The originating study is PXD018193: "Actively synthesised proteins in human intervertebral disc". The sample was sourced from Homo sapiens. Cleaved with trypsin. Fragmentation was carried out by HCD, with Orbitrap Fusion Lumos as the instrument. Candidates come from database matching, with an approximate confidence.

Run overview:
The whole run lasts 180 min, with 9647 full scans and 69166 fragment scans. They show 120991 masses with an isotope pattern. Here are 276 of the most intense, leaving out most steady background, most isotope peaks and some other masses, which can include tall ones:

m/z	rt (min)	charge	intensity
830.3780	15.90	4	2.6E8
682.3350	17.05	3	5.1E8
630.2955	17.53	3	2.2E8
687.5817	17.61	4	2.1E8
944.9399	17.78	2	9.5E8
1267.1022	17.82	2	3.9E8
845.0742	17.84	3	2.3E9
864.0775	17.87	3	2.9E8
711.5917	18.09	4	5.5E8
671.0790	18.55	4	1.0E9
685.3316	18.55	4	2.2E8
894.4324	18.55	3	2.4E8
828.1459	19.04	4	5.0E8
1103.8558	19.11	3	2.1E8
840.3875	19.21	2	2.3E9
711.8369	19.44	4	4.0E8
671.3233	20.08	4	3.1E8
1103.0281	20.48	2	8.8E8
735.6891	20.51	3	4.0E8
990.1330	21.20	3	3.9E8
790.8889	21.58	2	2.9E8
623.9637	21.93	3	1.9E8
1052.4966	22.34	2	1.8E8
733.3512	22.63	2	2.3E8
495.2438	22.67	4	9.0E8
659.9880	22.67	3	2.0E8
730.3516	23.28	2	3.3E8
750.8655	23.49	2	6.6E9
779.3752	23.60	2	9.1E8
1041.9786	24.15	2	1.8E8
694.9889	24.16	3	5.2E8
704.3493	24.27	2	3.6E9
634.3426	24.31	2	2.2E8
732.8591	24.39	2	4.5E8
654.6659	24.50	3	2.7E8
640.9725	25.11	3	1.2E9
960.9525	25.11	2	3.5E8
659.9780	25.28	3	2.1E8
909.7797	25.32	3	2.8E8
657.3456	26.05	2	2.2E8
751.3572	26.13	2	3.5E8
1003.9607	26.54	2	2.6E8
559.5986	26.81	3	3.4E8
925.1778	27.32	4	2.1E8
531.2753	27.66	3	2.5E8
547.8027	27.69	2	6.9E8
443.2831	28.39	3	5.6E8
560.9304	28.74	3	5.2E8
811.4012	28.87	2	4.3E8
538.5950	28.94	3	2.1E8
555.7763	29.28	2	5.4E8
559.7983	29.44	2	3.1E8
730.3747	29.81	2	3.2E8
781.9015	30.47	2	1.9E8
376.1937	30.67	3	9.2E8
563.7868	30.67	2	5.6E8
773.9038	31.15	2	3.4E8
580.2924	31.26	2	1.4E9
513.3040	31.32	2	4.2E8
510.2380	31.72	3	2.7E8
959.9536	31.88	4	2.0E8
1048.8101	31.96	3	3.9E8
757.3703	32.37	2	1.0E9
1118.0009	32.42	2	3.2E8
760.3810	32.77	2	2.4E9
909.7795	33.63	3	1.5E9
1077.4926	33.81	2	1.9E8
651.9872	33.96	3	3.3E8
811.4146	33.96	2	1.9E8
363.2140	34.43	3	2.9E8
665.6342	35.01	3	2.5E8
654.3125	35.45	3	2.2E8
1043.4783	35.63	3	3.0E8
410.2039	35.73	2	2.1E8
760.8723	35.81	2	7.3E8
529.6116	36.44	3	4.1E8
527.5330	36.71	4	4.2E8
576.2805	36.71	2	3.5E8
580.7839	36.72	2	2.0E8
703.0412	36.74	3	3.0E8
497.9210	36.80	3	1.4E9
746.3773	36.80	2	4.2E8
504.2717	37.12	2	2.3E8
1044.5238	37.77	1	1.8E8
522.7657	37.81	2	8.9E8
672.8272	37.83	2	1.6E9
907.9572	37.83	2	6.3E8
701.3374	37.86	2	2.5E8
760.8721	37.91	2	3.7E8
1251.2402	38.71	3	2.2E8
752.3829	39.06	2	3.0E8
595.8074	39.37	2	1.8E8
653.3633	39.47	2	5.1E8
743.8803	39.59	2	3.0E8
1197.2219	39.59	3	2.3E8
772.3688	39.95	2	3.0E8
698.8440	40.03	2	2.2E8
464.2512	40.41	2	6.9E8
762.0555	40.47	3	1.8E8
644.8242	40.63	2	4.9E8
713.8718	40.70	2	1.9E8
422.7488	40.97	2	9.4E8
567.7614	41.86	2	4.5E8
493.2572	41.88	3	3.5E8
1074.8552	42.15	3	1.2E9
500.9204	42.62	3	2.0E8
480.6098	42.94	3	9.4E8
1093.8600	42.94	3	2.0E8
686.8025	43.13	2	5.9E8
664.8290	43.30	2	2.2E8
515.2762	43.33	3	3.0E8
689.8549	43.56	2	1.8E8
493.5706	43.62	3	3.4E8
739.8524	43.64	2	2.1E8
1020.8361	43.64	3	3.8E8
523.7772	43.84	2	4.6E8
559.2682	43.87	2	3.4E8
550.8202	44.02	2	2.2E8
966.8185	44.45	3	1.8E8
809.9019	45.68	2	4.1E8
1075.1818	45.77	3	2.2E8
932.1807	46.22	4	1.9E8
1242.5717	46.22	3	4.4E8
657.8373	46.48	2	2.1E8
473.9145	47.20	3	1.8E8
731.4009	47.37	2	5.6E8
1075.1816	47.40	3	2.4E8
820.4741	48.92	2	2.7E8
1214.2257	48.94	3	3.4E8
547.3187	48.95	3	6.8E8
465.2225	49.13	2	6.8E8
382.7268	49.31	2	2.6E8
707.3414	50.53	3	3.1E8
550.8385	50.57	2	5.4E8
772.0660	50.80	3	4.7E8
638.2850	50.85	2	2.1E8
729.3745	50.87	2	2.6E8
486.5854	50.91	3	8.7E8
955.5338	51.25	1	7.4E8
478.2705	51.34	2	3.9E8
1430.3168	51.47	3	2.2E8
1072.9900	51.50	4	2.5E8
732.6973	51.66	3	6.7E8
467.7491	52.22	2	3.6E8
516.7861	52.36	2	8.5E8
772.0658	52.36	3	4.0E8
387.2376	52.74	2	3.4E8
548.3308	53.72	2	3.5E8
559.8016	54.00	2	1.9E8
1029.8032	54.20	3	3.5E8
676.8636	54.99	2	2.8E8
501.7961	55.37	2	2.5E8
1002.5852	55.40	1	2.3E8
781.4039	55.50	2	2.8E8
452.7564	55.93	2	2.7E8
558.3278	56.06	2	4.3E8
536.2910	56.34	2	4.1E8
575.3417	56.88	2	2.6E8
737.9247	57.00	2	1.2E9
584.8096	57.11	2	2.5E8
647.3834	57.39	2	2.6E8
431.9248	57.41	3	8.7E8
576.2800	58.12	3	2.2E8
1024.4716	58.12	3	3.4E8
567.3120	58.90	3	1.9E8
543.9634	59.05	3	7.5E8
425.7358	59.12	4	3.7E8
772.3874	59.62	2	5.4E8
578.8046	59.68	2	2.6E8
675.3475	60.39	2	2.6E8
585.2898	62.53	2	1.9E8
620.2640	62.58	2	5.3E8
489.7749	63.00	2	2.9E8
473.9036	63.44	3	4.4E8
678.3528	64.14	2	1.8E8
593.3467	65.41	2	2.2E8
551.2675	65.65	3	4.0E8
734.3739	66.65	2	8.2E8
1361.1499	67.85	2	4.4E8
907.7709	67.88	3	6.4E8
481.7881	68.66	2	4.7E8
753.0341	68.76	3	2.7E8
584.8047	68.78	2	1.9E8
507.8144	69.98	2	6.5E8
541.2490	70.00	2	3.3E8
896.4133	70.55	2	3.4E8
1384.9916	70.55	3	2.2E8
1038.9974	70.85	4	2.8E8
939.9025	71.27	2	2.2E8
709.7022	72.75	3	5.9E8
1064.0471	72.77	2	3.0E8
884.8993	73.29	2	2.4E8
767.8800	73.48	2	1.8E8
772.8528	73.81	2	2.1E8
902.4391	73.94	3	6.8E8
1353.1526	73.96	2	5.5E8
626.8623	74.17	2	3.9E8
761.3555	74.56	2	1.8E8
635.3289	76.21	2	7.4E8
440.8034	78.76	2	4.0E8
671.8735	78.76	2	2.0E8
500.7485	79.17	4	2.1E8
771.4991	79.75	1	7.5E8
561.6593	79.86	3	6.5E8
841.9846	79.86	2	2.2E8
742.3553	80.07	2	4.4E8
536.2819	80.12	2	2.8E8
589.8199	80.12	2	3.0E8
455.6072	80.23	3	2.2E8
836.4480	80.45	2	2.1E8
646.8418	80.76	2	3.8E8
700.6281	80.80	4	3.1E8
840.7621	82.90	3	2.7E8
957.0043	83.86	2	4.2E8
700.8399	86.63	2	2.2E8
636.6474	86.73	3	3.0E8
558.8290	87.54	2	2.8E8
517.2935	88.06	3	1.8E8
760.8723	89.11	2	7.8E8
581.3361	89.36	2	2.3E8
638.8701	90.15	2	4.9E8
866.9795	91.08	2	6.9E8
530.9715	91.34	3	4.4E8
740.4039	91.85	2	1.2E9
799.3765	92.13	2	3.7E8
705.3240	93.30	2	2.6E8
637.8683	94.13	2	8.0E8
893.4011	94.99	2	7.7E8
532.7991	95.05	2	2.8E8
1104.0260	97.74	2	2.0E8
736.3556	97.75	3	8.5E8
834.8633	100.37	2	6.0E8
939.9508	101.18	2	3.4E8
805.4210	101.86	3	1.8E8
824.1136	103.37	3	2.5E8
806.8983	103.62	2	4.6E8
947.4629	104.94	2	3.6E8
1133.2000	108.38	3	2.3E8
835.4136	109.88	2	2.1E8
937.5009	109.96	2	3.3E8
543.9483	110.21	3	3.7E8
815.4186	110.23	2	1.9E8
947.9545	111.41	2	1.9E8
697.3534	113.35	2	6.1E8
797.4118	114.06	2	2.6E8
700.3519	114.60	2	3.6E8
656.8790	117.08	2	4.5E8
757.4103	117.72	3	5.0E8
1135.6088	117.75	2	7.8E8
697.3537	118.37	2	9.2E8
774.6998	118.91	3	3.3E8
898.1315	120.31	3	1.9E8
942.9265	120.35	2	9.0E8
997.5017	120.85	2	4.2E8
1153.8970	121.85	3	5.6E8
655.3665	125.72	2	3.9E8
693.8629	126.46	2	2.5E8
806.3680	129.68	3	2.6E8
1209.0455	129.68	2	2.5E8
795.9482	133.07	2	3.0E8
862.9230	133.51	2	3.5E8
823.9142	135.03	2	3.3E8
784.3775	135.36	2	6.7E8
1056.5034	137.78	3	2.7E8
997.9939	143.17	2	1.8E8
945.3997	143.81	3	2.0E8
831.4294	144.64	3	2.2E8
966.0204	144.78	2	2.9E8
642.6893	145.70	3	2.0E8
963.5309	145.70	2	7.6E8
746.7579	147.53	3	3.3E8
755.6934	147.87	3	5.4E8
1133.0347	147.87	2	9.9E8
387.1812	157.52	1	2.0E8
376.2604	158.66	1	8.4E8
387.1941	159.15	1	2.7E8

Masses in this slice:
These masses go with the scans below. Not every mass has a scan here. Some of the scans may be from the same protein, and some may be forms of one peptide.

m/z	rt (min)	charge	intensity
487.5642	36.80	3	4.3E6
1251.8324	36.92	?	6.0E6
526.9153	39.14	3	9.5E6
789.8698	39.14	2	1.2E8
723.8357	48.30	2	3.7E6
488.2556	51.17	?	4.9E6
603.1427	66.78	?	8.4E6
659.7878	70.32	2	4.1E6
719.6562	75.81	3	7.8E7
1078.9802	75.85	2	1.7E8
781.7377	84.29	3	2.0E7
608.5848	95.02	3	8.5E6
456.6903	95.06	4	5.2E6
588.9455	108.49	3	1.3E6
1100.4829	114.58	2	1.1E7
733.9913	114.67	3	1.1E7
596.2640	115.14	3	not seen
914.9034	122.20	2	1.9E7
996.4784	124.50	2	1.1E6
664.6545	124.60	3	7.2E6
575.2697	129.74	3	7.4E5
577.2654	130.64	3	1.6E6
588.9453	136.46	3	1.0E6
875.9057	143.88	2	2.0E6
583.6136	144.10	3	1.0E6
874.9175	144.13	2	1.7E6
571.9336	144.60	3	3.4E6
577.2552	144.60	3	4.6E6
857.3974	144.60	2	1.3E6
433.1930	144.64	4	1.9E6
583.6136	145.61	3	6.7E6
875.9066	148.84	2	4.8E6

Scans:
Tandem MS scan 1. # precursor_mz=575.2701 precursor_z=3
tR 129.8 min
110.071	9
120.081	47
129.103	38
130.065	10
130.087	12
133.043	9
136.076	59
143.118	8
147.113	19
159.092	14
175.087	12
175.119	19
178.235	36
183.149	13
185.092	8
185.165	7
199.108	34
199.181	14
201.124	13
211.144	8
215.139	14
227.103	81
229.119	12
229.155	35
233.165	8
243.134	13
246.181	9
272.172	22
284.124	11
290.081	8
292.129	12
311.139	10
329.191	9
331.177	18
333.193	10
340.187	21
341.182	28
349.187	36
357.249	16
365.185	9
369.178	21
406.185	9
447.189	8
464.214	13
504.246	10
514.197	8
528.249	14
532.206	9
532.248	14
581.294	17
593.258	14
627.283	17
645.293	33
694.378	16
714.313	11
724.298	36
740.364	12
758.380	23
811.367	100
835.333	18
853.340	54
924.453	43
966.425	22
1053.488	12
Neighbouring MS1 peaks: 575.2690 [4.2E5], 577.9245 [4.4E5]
Proposed sequence: M[Oxidation]GPTELLIEMEDW[Oxidation]K [toss-up, 55%]; or MGP[Oxidation]TELLIEMEDW[Oxidation]K [long shot, 20%]
Positional isomers that this scan does not fully resolve.
Peak identities (best match):
y1-H2O	129.103
y1-NH3	130.087
y1	147.113
imm. W	159.092
y2-H2O	331.177
y2	349.187
y3-NH3	447.189
y3	464.214
b5-H2O	514.197
b5	532.206
b6-CH4SO	581.294
y4	593.258
b6-H2O	627.283
b6	645.293
b7-CH4SO	694.378
y5	724.298
b7-H2O	740.364
b7	758.380
y6-H2O	835.333
y6	853.340
y7	966.425

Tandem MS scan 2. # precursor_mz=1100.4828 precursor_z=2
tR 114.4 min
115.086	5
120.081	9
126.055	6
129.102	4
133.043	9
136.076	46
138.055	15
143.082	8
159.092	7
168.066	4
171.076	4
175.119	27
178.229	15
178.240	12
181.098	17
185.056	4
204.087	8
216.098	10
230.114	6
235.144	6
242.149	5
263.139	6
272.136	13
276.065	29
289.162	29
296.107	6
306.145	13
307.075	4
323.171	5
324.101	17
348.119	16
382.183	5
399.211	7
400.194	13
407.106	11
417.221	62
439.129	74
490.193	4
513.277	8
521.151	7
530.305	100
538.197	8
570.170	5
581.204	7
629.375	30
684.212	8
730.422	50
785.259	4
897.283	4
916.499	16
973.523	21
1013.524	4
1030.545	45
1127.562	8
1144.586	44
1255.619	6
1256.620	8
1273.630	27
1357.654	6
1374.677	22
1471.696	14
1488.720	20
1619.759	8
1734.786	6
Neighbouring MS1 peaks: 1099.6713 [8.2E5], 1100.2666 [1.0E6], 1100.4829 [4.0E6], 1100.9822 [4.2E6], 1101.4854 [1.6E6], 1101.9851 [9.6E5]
Proposed sequence: [Carbamyl]-VYC[Carbamidomethyl]DMNTENGGWTVIQNR [likely, 80%]
Peak identities:
a1	115.086
imm. C(cam)	133.043
imm. Y	136.076
b1	143.082
imm. W	159.092
y1	175.119
internal NT	216.098
internal IQ	242.149
y2-NH3	272.136
internal C[Carbamidomethyl]D	276.065
y2	289.162
internal YC[Carbamidomethyl]-CO	296.107
b2	306.145
internal YC[Carbamidomethyl]	324.101
y3-H2O	399.211
y3-NH3	400.194
internal C[Carbamidomethyl]DM	407.106
y3	417.221
internal YC[Carbamidomethyl]D	439.129
y4-NH3	513.277
internal C[Carbamidomethyl]DMN	521.151
y4	530.305
internal YC[Carbamidomethyl]DM	570.170
b4	581.204
y5	629.375
y6	730.422
y7	916.499
y8	973.523
y9-NH3	1013.524
y9	1030.545
y10-NH3	1127.562
y10	1144.586
y11-H2O	1255.619
y11-H2O M+1	1256.620
y11	1273.630
y12-NH3	1357.654
y12	1374.677
y13-NH3	1471.696
y13	1488.720
y14	1619.759
y15	1734.786

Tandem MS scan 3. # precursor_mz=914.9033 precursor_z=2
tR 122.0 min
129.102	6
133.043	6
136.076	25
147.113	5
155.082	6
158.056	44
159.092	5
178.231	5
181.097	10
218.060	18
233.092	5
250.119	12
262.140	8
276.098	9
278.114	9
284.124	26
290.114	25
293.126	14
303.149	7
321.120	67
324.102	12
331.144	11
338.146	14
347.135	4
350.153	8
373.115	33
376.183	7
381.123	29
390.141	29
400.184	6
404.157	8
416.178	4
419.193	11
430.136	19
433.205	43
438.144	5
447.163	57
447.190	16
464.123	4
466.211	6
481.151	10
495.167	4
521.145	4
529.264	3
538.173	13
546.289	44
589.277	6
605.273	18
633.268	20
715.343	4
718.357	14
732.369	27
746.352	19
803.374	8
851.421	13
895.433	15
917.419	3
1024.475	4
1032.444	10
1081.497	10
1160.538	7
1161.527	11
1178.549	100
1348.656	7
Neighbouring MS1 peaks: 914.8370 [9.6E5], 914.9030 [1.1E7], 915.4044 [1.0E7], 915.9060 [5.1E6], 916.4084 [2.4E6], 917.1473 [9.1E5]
Proposed sequence: [Carbamyl]-NYC[Carbamidomethyl]GLPGEYWLGNDK [very likely, 90%]
Peak identities:
y1-H2O	129.102
imm. C(cam)	133.043
imm. Y	136.076
y1	147.113
internal PG	155.082
b1	158.056
imm. W	159.092
internal C[Carbamidomethyl]G	218.060
y2	262.140
internal PGE	284.124
a2	293.126
b2	321.120
internal YC[Carbamidomethyl]	324.102
internal C[Carbamidomethyl]GL	331.144
internal YW	350.153
y3	376.183
internal YC[Carbamidomethyl]G	381.123
internal LGND	400.184
y4-NH3	416.178
y4	433.205
internal PGEY	447.190
b3-NH3	464.123
b3	481.151
b4-NH3	521.145
y5-NH3	529.264
b4	538.173
y5	546.289
internal PGEYW	633.268
y6-NH3	715.343
y6	732.369
internal PGEYWL	746.352
y7	895.433
y8	1024.475
y9	1081.497
y10-H2O	1160.538
y10-NH3	1161.527
y10	1178.549
y12	1348.656

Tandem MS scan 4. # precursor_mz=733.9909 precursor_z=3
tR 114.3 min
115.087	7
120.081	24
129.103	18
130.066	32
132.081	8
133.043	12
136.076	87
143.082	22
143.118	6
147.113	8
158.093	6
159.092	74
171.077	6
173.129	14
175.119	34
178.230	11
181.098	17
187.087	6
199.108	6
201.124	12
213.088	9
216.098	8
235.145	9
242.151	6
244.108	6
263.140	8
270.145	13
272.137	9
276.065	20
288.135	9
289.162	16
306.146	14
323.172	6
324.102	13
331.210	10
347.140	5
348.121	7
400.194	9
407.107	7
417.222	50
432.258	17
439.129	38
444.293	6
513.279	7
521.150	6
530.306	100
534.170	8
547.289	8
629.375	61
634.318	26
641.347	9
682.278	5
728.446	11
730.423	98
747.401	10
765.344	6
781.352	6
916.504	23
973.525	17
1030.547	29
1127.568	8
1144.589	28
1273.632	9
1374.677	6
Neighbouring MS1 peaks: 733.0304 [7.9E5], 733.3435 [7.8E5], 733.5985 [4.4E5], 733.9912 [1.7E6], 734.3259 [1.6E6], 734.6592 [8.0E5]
Proposed sequence: [Carbamyl]-VYC[Carbamidomethyl]DMNTENGGWTVIQNR [likely, 80%]
Peak identities:
a1	115.087
imm. C(cam)	133.043
imm. Y	136.076
b1	143.082
y1-NH3	158.093
imm. W	159.092
internal TV-CO	173.129
y1	175.119
internal TV	201.124
internal NT	216.098
internal IQ	242.151
internal GW	244.108
y2-NH3	272.137
internal C[Carbamidomethyl]D	276.065
b2-H2O	288.135
y2	289.162
b2	306.146
internal YC[Carbamidomethyl]	324.102
internal MNT	347.140
y3-NH3	400.194
internal C[Carbamidomethyl]DM	407.107
y3	417.222
internal YC[Carbamidomethyl]D	439.129
y4-NH3	513.279
internal C[Carbamidomethyl]DMN	521.150
y4	530.306
y5	629.375
y6	730.423
y7	916.504
y8	973.525
y9	1030.547
y10-NH3	1127.568
y10	1144.589
y11	1273.632
y12	1374.677

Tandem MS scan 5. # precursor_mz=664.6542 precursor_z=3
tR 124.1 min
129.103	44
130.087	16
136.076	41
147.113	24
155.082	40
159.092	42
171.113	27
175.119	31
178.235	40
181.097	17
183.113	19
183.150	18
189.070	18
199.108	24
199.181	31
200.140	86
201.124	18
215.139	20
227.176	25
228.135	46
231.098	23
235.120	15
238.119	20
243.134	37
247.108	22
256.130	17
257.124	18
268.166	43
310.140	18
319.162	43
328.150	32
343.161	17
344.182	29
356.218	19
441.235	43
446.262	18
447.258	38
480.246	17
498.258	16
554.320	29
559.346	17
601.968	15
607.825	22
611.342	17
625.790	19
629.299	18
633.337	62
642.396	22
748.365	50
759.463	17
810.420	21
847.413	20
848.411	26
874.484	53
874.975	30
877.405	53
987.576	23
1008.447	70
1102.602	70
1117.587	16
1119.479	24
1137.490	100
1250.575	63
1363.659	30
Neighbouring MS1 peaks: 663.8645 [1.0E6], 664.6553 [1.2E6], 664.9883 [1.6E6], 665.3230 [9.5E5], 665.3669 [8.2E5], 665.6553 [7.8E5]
Proposed sequence: MGPTELLIEMEDWKGDK [near certain, 99%]
Peak identities:
y1-H2O	129.103
y1-NH3	130.087
y1	147.113
imm. W	159.092
b2	189.070
internal GPT-H2O	238.119
internal GPT	256.130
internal PTE-H2O	310.140
y3	319.162
internal PTE	328.150
internal TEL	344.182
internal ELL	356.218
internal PTEL	441.235
y4	447.258
internal PTELL	554.320
y15^3+	601.968
y10^2+	625.790
b6	629.299
y5	633.337
y6	748.365
y7	877.405
y8	1008.447
y9-H2O	1119.479
y9	1137.490
y10	1250.575
y11	1363.659

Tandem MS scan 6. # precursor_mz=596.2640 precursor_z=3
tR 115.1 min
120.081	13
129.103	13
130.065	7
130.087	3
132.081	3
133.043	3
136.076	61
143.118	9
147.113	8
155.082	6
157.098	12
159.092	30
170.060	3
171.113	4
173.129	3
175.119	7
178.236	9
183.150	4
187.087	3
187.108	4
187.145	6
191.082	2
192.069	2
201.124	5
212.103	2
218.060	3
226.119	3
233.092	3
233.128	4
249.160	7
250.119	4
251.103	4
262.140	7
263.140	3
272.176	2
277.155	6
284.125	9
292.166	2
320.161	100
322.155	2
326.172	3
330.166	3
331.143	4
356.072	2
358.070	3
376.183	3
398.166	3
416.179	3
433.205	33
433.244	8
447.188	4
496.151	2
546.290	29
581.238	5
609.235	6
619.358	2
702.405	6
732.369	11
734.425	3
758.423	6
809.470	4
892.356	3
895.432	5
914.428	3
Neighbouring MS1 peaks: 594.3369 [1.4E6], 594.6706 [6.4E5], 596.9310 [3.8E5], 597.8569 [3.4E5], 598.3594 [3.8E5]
Relative to scan 3, the neutral mass is about 42.02 Da lighter. The peaks in common include scan 3's y1, y2, y3, y4, y5, y6 and y7. Moved by the same mass: scan 3's b4 to 496.151.
Proposed sequence: N[Deamidated]YC[Carbamidomethyl]GLPGEYWLGNDK [near certain, 98%]
Peak identities:
y1-H2O	129.103
y1-NH3	130.087
imm. C(cam)	133.043
imm. Y	136.076
y1	147.113
imm. W	159.092
a2	251.103
y2	262.140
internal PGE	284.125
internal C[Carbamidomethyl]GL	331.143
y3	376.183
y4-NH3	416.179
y4	433.205
internal PGEY	447.188
b4	496.151
y5	546.290
a5	581.238
b5	609.235
y6	732.369
b8	892.356
y7	895.432

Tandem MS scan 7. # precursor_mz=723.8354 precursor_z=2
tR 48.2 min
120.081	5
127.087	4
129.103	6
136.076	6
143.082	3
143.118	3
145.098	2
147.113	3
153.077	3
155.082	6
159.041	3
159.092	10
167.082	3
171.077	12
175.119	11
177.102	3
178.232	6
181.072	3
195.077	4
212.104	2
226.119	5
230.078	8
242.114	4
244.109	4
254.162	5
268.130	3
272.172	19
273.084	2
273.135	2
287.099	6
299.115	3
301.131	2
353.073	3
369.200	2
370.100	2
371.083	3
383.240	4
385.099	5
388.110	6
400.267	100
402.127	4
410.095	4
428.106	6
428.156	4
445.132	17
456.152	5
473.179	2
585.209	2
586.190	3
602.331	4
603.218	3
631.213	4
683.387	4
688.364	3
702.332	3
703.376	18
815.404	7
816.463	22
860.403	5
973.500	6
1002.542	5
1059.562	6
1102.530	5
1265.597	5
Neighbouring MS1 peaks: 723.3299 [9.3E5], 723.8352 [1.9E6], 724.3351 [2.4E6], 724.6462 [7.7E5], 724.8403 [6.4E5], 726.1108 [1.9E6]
Proposed sequence: [Carbamyl]-DNDGWLTSDPRK [very likely, 85%]
Peak identities:
y1-H2O	129.103
y1	147.113
b1	159.041
imm. W	159.092
internal ND	230.078
internal GW	244.109
internal PR	254.162
b2	273.084
internal NDG	287.099
b3-H2O	370.100
b3-NH3	371.083
y3-NH3	383.240
b3	388.110
y3	400.267
b4-NH3	428.106
b4	445.132
internal NDGW	473.179
y5	602.331
a5	603.218
b5	631.213
y6	703.376
y7	816.463
y8	1002.542
y9	1059.562

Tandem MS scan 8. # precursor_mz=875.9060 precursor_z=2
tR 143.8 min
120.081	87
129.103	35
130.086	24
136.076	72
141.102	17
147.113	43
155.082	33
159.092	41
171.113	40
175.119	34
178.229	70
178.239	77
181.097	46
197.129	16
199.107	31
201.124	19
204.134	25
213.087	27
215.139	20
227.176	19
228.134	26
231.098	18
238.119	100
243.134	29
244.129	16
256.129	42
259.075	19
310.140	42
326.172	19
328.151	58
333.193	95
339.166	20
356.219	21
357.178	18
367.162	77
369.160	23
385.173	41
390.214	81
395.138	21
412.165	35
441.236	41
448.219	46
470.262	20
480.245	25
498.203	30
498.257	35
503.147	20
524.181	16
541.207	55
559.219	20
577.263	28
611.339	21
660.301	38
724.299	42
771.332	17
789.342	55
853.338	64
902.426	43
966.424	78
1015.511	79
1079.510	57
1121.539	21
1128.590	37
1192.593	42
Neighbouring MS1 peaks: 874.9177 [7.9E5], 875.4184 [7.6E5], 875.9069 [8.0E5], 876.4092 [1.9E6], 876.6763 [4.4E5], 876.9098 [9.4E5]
Proposed sequence: [Carbamyl]-MGPTELLIEM[Oxidation]EDWK [likely, 80%]
Peak identities:
y1-H2O	129.103
y1-NH3	130.086
y1	147.113
imm. W	159.092
internal GPT-H2O	238.119
internal GPT	256.129
internal PTE-H2O	310.140
internal PTE	328.151
y2	333.193
internal ELL	356.219
internal GPTE	385.173
b4-H2O	412.165
internal PTEL	441.236
y3	448.219
b5-H2O	541.207
b5	559.219
y4	577.263
y5-CH4SO	660.301
y5	724.299
y6-CH4SO	789.342
y6	853.338
y7-CH4SO	902.426
y7	966.424
y8-CH4SO	1015.511
y8	1079.510
y9-CH4SO	1128.590
y9	1192.593

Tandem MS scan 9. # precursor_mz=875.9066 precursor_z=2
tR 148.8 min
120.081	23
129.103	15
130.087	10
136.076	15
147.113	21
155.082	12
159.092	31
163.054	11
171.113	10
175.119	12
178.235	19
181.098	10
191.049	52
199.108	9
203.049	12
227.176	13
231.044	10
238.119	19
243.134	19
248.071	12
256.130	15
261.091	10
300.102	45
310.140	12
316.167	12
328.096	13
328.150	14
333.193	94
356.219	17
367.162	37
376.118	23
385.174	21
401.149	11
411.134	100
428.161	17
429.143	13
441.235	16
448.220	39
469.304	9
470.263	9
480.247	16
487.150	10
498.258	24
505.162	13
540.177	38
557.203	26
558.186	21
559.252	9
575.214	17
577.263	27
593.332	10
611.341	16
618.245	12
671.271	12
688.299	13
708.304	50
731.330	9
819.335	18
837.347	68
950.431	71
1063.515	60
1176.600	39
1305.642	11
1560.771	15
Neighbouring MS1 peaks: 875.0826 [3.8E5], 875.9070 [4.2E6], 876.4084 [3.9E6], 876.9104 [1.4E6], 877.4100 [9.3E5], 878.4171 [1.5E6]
Proposed sequence: [Carbamyl]-M[Oxidation]GPTELLIEMEDWK [very likely, 90%]
Peak identities:
y1-H2O	129.103
y1-NH3	130.087
y1	147.113
internal GP	155.082
imm. W	159.092
a1	163.054
internal PT-CO	171.113
internal PT-H2O	181.098
b1	191.049
internal PT	199.108
internal LL	227.176
internal GPT-H2O	238.119
internal EL	243.134
b2	248.071
internal GPT	256.130
internal EM	261.091
internal PTE-H2O	310.140
y2-NH3	316.167
internal PTE	328.150
y2	333.193
internal ELL	356.219
internal MED	376.118
internal GPTE	385.174
b4-H2O	428.161
internal PTEL	441.235
y3	448.220
internal ELLI	469.304
internal EMED	505.162
b5-H2O	557.203
y4-H2O	559.252
b5	575.214
y4	577.263
b6	688.299
y5	708.304
y6-H2O	819.335
y6	837.347
y7	950.431
y8	1063.515
y9	1176.600
y10	1305.642
y13	1560.771

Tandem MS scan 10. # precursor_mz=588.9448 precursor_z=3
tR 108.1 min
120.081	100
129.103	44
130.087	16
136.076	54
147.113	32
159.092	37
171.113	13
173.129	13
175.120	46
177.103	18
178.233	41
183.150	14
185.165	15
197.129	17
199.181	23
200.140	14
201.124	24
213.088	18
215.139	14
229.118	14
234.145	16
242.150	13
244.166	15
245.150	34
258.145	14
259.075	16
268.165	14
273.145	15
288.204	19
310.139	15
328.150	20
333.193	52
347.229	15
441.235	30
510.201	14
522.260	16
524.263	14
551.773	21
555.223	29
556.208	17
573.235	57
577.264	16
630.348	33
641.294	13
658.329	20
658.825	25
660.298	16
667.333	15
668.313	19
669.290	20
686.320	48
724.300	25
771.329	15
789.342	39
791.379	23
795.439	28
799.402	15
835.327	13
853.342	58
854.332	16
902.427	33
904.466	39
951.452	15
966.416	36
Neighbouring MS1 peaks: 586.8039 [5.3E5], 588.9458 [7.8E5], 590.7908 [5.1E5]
Against scan 9, the neutral mass is about 14.01 Da heavier. The peaks in common include scan 9's y1, y2 and y4.
Proposed sequence: [Carbamidomethyl]-MGPTELLIEM[Oxidation]EDWK [toss-up, 50%]; or M[Carbamidomethyl]GPTELLIEM[Oxidation]EDWK [long shot, 10%]; or MGPTE[Carbamidomethyl]LLIEM[Oxidation]EDWK [long shot, 5%]
Positional isomers that this scan does not fully resolve.
Peak identities (best match):
y1-H2O	129.103
y1-NH3	130.087
y1	147.113
imm. W	159.092
internal PTE-H2O	310.139
internal PTE	328.150
y2	333.193
internal PTEL	441.235
b5-H2O	555.223
b5	573.235
y4	577.264
a6	658.329
y5-CH4SO	660.298
b6-H2O	668.313
b6	686.320
y5	724.300
y6-CH4SO	789.342
b7	799.402
y6-H2O	835.327
y6	853.342
y7-CH4SO	902.427

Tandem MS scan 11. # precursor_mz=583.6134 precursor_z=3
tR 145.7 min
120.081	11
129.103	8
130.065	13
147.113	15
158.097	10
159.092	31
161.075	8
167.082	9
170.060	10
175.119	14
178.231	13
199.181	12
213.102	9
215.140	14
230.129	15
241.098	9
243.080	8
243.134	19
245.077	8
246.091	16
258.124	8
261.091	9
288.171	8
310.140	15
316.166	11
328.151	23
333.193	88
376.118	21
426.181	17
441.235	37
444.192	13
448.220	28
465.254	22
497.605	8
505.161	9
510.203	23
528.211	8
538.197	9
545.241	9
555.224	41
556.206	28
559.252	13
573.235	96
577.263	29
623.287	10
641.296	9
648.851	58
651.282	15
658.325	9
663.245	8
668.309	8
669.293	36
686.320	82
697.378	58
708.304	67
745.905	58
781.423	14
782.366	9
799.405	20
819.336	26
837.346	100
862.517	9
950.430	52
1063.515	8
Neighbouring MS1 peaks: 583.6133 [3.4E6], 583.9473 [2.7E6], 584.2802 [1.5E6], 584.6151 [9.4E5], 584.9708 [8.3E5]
Relative to scan 9, the neutral mass is about 1.98 Da lighter. Recurring here: scan 9's y1, y2, y3, y4, y5, y6, y7 and y8. Moved by the same mass: that scan's b2 to 246.091, b5 to 573.235, b6 to 686.320.
Proposed sequence: [Carbamidomethyl]-MGPTELLIEMEDWK [toss-up, 60%]; or M[Carbamidomethyl]GPTELLIEMEDWK [long shot, 10%]
Positional isomers that this scan does not fully resolve.
Peak identities (best match):
y1-H2O	129.103
y1	147.113
imm. W	159.092
a1	161.075
internal EL-CO	215.140
internal EM-H2O	243.080
internal EL	243.134
internal ED	245.077
b2	246.091
internal EM	261.091
internal PTE-H2O	310.140
y2-NH3	316.166
internal PTE	328.151
y2	333.193
internal MED	376.118
b4-H2O	426.181
internal PTEL	441.235
b4	444.192
y3	448.220
internal EMED	505.161
a5	545.241
b5-H2O	555.224
y4-H2O	559.252
b5	573.235
y4	577.263
a6	658.325
b6-H2O	668.309
b6	686.320
y5	708.304
b7	799.405
y6-H2O	819.336
y6	837.346
y7	950.430
y8	1063.515

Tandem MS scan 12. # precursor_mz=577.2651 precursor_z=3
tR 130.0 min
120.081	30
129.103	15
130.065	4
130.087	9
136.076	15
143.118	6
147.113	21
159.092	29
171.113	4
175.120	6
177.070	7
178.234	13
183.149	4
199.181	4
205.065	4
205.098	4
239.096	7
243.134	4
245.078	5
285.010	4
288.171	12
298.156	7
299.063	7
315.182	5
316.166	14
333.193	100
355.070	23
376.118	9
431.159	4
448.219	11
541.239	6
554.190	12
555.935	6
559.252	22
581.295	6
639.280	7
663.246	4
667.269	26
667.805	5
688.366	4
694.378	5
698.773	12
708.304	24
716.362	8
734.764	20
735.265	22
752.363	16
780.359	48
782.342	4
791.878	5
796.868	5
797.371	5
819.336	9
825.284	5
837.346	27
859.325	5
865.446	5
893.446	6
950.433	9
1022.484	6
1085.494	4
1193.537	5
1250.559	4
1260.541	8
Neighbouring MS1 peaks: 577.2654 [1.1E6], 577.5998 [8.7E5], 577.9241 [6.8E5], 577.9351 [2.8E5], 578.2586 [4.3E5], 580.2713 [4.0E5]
Relative to scan 9, the neutral mass is about 21.03 Da lighter. Recurring here: that scan's y1, y2, y3, y5, y6 and y7. Shifted by that mass: that scan's b5 to 554.190, b6 to 667.269.
Proposed sequence: M[Oxidation]GPTELLIEMEDWK plus a sodium ion in place of a proton (+21.982 Da), site not determined [very likely, 90%]
Peak identities:
y1-H2O	129.103
y1-NH3	130.087
y1	147.113
imm. W	159.092
a2	177.070
b2	205.065
internal IE	243.134
internal ED	245.078
y2-H2O	315.182
y2-NH3	316.166
y2	333.193
internal MED	376.118
internal EDW	431.159
y3	448.219
b5	554.190
precursor-CH4SO^3+	555.935
y4-H2O	559.252
a6	639.280
b6	667.269
y5	708.304
b7-CH4SO	716.362
a7	752.363
b7	780.359
y13^2+	791.878
y6-H2O	819.336
y6	837.346
a8	865.446
b8	893.446
y7	950.433
b9	1022.484

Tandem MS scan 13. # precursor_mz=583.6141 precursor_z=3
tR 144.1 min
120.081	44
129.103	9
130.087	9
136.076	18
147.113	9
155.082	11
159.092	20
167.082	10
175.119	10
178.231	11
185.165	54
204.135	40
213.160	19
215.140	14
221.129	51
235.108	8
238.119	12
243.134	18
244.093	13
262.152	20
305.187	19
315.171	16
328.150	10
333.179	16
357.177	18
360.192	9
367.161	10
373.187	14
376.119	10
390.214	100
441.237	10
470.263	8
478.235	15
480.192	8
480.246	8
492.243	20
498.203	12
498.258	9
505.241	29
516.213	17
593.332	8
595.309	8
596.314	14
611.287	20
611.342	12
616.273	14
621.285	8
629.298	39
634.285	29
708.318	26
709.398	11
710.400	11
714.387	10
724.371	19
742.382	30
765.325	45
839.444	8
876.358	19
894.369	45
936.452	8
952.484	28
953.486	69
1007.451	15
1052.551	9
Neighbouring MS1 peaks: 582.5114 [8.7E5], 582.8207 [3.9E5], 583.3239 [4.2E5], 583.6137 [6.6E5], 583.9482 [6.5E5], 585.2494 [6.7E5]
Proposed sequence: unknown

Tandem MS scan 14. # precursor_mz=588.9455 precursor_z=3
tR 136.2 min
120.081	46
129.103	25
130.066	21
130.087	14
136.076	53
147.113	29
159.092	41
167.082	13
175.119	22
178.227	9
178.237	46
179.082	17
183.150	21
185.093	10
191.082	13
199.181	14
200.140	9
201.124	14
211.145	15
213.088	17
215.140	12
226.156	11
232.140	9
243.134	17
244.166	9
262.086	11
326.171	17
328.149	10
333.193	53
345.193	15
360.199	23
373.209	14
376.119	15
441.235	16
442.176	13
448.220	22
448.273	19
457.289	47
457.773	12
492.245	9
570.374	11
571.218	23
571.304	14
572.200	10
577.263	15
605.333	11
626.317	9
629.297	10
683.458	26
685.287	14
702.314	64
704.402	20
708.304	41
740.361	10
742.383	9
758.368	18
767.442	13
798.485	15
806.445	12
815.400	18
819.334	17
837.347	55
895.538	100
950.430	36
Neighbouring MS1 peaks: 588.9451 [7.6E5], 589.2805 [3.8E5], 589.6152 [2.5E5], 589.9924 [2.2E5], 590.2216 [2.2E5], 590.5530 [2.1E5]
Against scan 9, the neutral mass is about 14.02 Da heavier. The peaks in common include that scan's y1, y2, y3, y4, y5, y6 and y7. Moved by the same mass: scan 9's b2 to 262.086, b6 to 702.314.
Proposed sequence: [Carbamidomethyl]-M[Oxidation]GPTELLIEMEDWK [likely, 65%]
Peak identities:
y1-H2O	129.103
y1-NH3	130.087
y1	147.113
imm. W	159.092
b2	262.086
internal PTE	328.149
y2	333.193
internal MED	376.119
internal PTEL	441.235
b4-H2O	442.176
y3	448.220
b5-H2O	571.218
y4	577.263
b6	702.314
y5	708.304
b7	815.400
y6-H2O	819.334
y6	837.347
y7	950.430

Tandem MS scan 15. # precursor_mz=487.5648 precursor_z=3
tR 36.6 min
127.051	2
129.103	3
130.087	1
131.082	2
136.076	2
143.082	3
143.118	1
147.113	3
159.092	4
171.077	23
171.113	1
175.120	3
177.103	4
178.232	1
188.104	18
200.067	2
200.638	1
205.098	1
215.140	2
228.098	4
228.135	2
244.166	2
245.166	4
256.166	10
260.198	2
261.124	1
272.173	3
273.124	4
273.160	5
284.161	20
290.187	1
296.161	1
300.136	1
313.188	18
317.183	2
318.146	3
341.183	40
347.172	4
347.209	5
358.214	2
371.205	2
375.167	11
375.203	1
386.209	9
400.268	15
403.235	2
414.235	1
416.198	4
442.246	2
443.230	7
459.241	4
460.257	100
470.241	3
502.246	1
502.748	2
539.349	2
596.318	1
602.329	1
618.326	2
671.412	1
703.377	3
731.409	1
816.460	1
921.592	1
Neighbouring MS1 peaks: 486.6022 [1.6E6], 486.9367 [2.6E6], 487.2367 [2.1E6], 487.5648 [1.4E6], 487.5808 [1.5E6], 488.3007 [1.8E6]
Proposed sequence: [Carbamidomethyl]-DNDGWLTSDPRK [long shot, 35%]
Peak identities:
y1-H2O	129.103
y1-NH3	130.087
y1	147.113
imm. W	159.092
y3^2+	200.638
y3	400.268
y5	602.329
y6	703.377
y7	816.460

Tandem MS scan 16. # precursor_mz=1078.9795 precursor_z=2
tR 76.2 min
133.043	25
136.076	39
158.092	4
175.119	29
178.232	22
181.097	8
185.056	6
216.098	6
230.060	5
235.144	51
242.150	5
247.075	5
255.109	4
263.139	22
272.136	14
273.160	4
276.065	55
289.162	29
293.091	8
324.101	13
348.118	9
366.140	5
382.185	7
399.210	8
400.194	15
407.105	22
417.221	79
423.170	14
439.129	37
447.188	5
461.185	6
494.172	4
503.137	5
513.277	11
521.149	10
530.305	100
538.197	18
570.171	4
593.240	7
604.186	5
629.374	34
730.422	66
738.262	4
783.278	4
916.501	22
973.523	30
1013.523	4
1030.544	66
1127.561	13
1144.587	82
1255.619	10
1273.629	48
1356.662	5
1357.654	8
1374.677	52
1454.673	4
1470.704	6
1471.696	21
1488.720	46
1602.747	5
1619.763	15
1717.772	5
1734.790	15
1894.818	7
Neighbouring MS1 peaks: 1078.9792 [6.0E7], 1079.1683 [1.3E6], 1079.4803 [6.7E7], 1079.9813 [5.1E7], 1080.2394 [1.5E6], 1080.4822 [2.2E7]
Proposed sequence: VYC[Carbamidomethyl]DMNTENGGWTVIQNR [near certain, 99%]
Peak identities:
imm. C(cam)	133.043
imm. Y	136.076
y1-NH3	158.092
y1	175.119
internal NT	216.098
a2	235.144
internal IQ	242.150
internal DM	247.075
b2	263.139
y2-NH3	272.136
internal C[Carbamidomethyl]D	276.065
y2	289.162
internal YC[Carbamidomethyl]	324.101
y3-H2O	399.210
y3-NH3	400.194
internal C[Carbamidomethyl]DM	407.105
y3	417.221
b3	423.170
internal YC[Carbamidomethyl]D	439.129
y4-NH3	513.277
internal C[Carbamidomethyl]DMN	521.149
y4	530.305
b4	538.197
internal YC[Carbamidomethyl]DM	570.171
y5	629.374
y6	730.422
b6	783.278
y7	916.501
y8	973.523
y9-NH3	1013.523
y9	1030.544
y10-NH3	1127.561
y10	1144.587
y11-H2O	1255.619
y11	1273.629
y12-H2O	1356.662
y12-NH3	1357.654
y12	1374.677
y13-H2O	1470.704
y13-NH3	1471.696
y13	1488.720
y14-NH3	1602.747
y14	1619.763
y15-NH3	1717.772
y15	1734.790
y16	1894.818

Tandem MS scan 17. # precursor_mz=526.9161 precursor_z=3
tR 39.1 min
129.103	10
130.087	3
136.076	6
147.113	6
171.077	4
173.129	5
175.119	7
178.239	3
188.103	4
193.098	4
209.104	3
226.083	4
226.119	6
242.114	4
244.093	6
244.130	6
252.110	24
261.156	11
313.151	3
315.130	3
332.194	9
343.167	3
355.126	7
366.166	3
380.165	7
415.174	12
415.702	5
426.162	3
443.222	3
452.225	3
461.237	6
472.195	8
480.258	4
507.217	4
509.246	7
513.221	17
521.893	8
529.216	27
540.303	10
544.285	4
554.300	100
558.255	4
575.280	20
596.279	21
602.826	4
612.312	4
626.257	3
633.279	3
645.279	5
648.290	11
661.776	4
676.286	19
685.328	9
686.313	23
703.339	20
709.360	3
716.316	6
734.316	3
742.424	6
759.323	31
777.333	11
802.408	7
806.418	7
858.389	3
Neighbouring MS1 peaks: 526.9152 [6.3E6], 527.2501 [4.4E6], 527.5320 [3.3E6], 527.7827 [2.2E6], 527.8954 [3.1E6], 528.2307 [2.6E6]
Proposed sequence: [Carbamyl]-AHYGGFTVQNEANK [very likely, 85%]
Peak identities:
y1-H2O	129.103
y1-NH3	130.087
imm. Y	136.076
y1	147.113
internal NE-H2O	226.083
internal NE	244.093
y2-NH3	244.130
b2	252.110
y2	261.156
internal NEA	315.130
y3	332.194
y6-H2O^2+	343.167
b7-H2O^2+	380.165
b3	415.174
y4-H2O	443.222
y4	461.237
b4	472.195
b5	529.216
y5-NH3	558.255
y5	575.280
a6	648.290
b6	676.286
y6-H2O	685.328
y6-NH3	686.313
y6	703.339
b7-H2O	759.323
b7	777.333
y7	802.408
b8-H2O	858.389

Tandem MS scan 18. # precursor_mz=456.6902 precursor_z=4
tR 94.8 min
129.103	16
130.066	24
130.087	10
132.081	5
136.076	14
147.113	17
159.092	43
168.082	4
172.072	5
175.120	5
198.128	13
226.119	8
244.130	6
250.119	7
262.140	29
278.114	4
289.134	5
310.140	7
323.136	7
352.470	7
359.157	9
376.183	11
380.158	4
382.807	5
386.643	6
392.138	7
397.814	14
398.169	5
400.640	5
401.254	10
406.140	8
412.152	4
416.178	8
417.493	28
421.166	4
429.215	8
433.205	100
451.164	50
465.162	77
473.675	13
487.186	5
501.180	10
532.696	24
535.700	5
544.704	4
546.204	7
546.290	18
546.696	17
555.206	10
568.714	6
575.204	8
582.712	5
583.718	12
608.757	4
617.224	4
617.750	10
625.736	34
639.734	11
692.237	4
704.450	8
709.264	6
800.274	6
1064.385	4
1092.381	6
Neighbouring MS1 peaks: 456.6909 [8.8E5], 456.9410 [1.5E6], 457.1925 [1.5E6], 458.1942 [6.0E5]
Relative to scan 3, the neutral mass is about 5.06 Da lighter. The peaks in common include scan 3's y1, y2, y3, y4 and y5.
Proposed sequence: NYC[Carbamidomethyl]GLPGEYWLGNDK + a calcium ion in place of two protons (+37.947 Da) (site open) [very likely, 90%]
Peak identities:
y1-H2O	129.103
y1-NH3	130.087
imm. Y	136.076
y1	147.113
imm. W	159.092
y2-H2O	244.130
a2	250.119
y2	262.140
b2	278.114
y3-NH3	359.157
y3	376.183
y4-NH3	416.178
y4	433.205
y5	546.290
y10^2+	608.757
a9	1064.385
b9	1092.381

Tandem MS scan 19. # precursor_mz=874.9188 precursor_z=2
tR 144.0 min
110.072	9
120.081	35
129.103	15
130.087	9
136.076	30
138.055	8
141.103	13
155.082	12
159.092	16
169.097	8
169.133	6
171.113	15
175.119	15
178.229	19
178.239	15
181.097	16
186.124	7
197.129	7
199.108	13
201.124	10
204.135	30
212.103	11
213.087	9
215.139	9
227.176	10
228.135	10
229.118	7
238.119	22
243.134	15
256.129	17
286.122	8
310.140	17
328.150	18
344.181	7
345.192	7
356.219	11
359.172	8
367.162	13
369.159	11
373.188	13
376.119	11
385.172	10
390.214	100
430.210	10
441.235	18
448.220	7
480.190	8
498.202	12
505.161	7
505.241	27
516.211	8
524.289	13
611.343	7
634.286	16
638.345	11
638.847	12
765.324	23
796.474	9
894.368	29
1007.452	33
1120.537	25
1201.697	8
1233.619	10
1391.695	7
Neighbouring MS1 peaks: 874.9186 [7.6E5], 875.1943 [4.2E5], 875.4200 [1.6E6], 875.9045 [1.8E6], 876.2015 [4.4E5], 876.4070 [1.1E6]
Proposed sequence: unknown

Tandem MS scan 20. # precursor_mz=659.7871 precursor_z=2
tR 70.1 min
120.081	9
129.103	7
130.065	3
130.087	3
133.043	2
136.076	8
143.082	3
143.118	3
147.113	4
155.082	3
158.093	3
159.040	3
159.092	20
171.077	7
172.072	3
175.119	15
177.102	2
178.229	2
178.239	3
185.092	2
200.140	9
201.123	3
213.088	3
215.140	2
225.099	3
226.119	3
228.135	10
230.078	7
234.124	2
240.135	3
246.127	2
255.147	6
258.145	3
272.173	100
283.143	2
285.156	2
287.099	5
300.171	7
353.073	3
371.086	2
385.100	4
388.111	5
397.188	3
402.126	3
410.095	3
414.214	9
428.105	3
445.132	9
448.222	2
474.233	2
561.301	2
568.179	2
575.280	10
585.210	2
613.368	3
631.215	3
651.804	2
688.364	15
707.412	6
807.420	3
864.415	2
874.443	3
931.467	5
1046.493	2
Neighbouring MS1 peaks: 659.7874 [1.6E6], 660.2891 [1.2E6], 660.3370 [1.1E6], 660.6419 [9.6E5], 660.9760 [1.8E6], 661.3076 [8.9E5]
Compared with scan 7, the neutral mass is about 128.10 Da lighter. The peaks in common include that scan's b1, b3, b4 and b5. Shifted by that mass: scan 7's y3 to 272.173 (y2 here), y5 to 474.233 (y4 here), y6 to 575.280 (y5 here), y7 to 688.364 (y6 here), y8 to 874.443 (y7 here).
Proposed sequence: [Carbamyl]-DNDGWLTSDPR [very likely, 85%]
Peak identities:
y1-NH3	158.093
b1	159.040
imm. W	159.092
y1	175.119
internal DP-CO	185.092
internal DP	213.088
internal LT	215.140
internal ND	230.078
y2-NH3	255.147
y2	272.173
internal NDG	287.099
internal WL	300.171
b3-NH3	371.086
b3	388.111
b4-NH3	428.105
b4	445.132
y4	474.233
y5	575.280
b5	631.215
y6	688.364
y7	874.443
y8	931.467
y9	1046.493

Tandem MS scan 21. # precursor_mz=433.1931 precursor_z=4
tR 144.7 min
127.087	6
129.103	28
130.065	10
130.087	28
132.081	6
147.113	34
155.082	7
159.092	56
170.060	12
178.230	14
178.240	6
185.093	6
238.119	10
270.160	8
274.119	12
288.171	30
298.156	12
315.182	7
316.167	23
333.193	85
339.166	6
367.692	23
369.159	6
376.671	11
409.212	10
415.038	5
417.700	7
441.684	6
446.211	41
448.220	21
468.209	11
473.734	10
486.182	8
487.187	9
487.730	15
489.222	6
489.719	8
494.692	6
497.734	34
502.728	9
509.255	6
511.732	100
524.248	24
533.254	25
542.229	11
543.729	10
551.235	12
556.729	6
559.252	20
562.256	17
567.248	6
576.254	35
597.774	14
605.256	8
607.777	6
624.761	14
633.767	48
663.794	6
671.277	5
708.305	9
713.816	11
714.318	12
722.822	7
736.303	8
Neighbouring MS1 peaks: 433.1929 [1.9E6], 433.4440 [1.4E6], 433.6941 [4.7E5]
Proposed sequence: unassigned

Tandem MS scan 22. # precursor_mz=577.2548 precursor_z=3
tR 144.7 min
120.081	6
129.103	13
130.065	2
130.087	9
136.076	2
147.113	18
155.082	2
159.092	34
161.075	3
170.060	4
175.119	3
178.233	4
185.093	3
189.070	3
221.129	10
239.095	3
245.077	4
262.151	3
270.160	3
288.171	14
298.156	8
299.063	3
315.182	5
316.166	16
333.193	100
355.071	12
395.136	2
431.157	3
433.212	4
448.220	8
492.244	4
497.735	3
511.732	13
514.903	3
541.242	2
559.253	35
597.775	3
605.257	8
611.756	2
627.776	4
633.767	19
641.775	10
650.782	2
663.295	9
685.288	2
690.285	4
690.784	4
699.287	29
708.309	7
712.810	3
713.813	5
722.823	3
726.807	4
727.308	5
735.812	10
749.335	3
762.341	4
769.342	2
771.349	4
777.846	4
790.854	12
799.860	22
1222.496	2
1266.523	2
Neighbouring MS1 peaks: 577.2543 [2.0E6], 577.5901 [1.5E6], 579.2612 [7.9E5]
The same precursor as scan 12, but 15 min later. A modification may sit on another residue here, which would move the fragments between the two sites. Shared peaks include scan 12's y1, y2, y3 and y5.
Proposed sequence: MGPTELLIEMEDWK with a calcium ion in place of two protons (+37.947 Da) (unlocalised) [very likely, 90%]
Peak identities:
y1-H2O	129.103
y1-NH3	130.087
y1	147.113
internal GP	155.082
imm. W	159.092
a2	161.075
b2	189.070
internal ED	245.077
y2-H2O	315.182
y2-NH3	316.166
y2	333.193
internal EDW	431.157
y3	448.220
y4-H2O	559.253
y10-H2O^2+	663.295
y5	708.309
y11-H2O^2+	713.813
y11^2+	722.823
y12-H2O^2+	762.341
y12^2+	771.349
y13-H2O^2+	790.854
y13^2+	799.860

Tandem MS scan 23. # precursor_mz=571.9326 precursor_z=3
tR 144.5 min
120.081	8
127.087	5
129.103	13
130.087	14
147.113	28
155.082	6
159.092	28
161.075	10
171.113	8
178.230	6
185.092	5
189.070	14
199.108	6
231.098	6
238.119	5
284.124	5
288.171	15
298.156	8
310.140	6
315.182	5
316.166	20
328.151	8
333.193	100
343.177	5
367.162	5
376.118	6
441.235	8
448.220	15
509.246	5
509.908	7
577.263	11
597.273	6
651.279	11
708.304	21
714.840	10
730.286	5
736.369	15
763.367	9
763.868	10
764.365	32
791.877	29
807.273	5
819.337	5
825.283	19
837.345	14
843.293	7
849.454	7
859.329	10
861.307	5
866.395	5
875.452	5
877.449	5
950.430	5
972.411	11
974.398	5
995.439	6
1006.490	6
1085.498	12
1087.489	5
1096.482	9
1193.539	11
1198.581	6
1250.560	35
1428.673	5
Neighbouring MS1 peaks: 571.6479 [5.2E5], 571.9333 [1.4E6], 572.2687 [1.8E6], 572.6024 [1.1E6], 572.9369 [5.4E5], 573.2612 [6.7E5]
Against scan 12, the neutral mass is about 16.00 Da lighter. Recurring here: that scan's y1, y2, y3, y5, y6, y7 and y13^2+. Moved by the same mass: scan 12's b2 to 189.070, b6 to 651.279, b7 to 764.365, b8 to 877.449, b9 to 1006.490.
Proposed sequence: MGPTELLIEMEDWK plus a sodium ion in place of a proton (+21.982 Da), site not determined [very likely, 90%]
Peak identities:
internal GP-CO	127.087
y1-H2O	129.103
y1-NH3	130.087
y1	147.113
internal GP	155.082
imm. W	159.092
a2	161.075
internal PT-CO	171.113
b2	189.070
internal PT	199.108
y2-H2O	315.182
y2-NH3	316.166
y2	333.193
internal MED	376.118
y3	448.220
y12^3+	509.246
y4	577.263
b6	651.279
y5	708.304
y11^2+	714.840
a7	736.369
y12^2+	763.367
y12^2+ M+1	763.868
b7	764.365
y13^2+	791.877
y6-H2O	819.337
y6	837.345
a8	849.454
b8	877.449
y7	950.430
b9	1006.490
y11	1428.673

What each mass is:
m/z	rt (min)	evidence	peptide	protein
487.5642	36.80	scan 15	[Carbamidomethyl]-DNDGWLTSDPRK (only a guess)	FGB, if the peptide is right
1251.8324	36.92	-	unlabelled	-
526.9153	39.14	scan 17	[Carbamyl]-AHYGGFTVQNEANK	FGB
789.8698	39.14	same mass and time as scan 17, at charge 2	[Carbamyl]-AHYGGFTVQNEANK	FGB
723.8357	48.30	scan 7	[Carbamyl]-DNDGWLTSDPRK	FGB
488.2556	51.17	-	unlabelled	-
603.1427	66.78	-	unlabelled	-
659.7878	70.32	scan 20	[Carbamyl]-DNDGWLTSDPR	FGB
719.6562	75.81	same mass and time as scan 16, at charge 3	VYC[Carbamidomethyl]DMNTENGGWTVIQNR	FGB
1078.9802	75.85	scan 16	VYC[Carbamidomethyl]DMNTENGGWTVIQNR	FGB
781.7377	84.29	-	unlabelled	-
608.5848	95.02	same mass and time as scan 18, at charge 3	NYC[Carbamidomethyl]GLPGEYWLGNDK with a calcium ion in place of two protons (+37.947 Da) (unlocalised)	FGB
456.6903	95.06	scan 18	NYC[Carbamidomethyl]GLPGEYWLGNDK with a calcium ion in place of two protons (+37.947 Da) (unlocalised)	FGB
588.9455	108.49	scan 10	[Carbamidomethyl]-MGPTELLIEM[Oxidation]EDWK (uncertain)	FGB, if the peptide is right
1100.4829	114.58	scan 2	[Carbamyl]-VYC[Carbamidomethyl]DMNTENGGWTVIQNR (uncertain)	FGB, if the peptide is right
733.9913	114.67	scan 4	[Carbamyl]-VYC[Carbamidomethyl]DMNTENGGWTVIQNR (uncertain)	FGB, if the peptide is right
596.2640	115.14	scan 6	N[Deamidated]YC[Carbamidomethyl]GLPGEYWLGNDK	FGB
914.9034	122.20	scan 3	[Carbamyl]-NYC[Carbamidomethyl]GLPGEYWLGNDK	FGB
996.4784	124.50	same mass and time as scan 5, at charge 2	MGPTELLIEMEDWKGDK	FGB
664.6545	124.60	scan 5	MGPTELLIEMEDWKGDK	FGB
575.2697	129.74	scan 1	M[Oxidation]GPTELLIEMEDW[Oxidation]K (uncertain)	FGB, if the peptide is right
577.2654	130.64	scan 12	M[Oxidation]GPTELLIEMEDWK plus a sodium ion in place of a proton (+21.982 Da), site not determined	FGB
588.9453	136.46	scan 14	[Carbamidomethyl]-M[Oxidation]GPTELLIEMEDWK (uncertain)	FGB, if the peptide is right
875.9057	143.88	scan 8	[Carbamyl]-MGPTELLIEM[Oxidation]EDWK (uncertain)	FGB, if the peptide is right
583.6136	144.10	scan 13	unlabelled	-
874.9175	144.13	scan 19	unlabelled	-
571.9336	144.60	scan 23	MGPTELLIEMEDWK, carrying a sodium ion in place of a proton (+21.982 Da) at an undetermined site	FGB
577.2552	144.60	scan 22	MGPTELLIEMEDWK with a calcium ion in place of two protons (+37.947 Da); the site is not settled	FGB
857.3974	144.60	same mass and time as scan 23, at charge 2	MGPTELLIEMEDWK and a sodium ion in place of a proton (+21.982 Da), position not fixed by the fragments	FGB
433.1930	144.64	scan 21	unlabelled	-
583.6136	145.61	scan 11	[Carbamidomethyl]-MGPTELLIEMEDWK (uncertain)	FGB, if the peptide is right
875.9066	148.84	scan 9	[Carbamyl]-M[Oxidation]GPTELLIEMEDWK	FGB

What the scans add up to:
- Scans 3, 5, 6, 7, 9, 12, 16, 17, 18, 20, 22 and 23: 7 peptides of Fibrinogen beta chain (FGB, P02675). These scans cover residues 268-285, 314-328, 335-351, 354-367 and 411-422 of its 491 residues. Scans 1, 2, 4, 8, 10, 11, 14 and 15 may belong here too.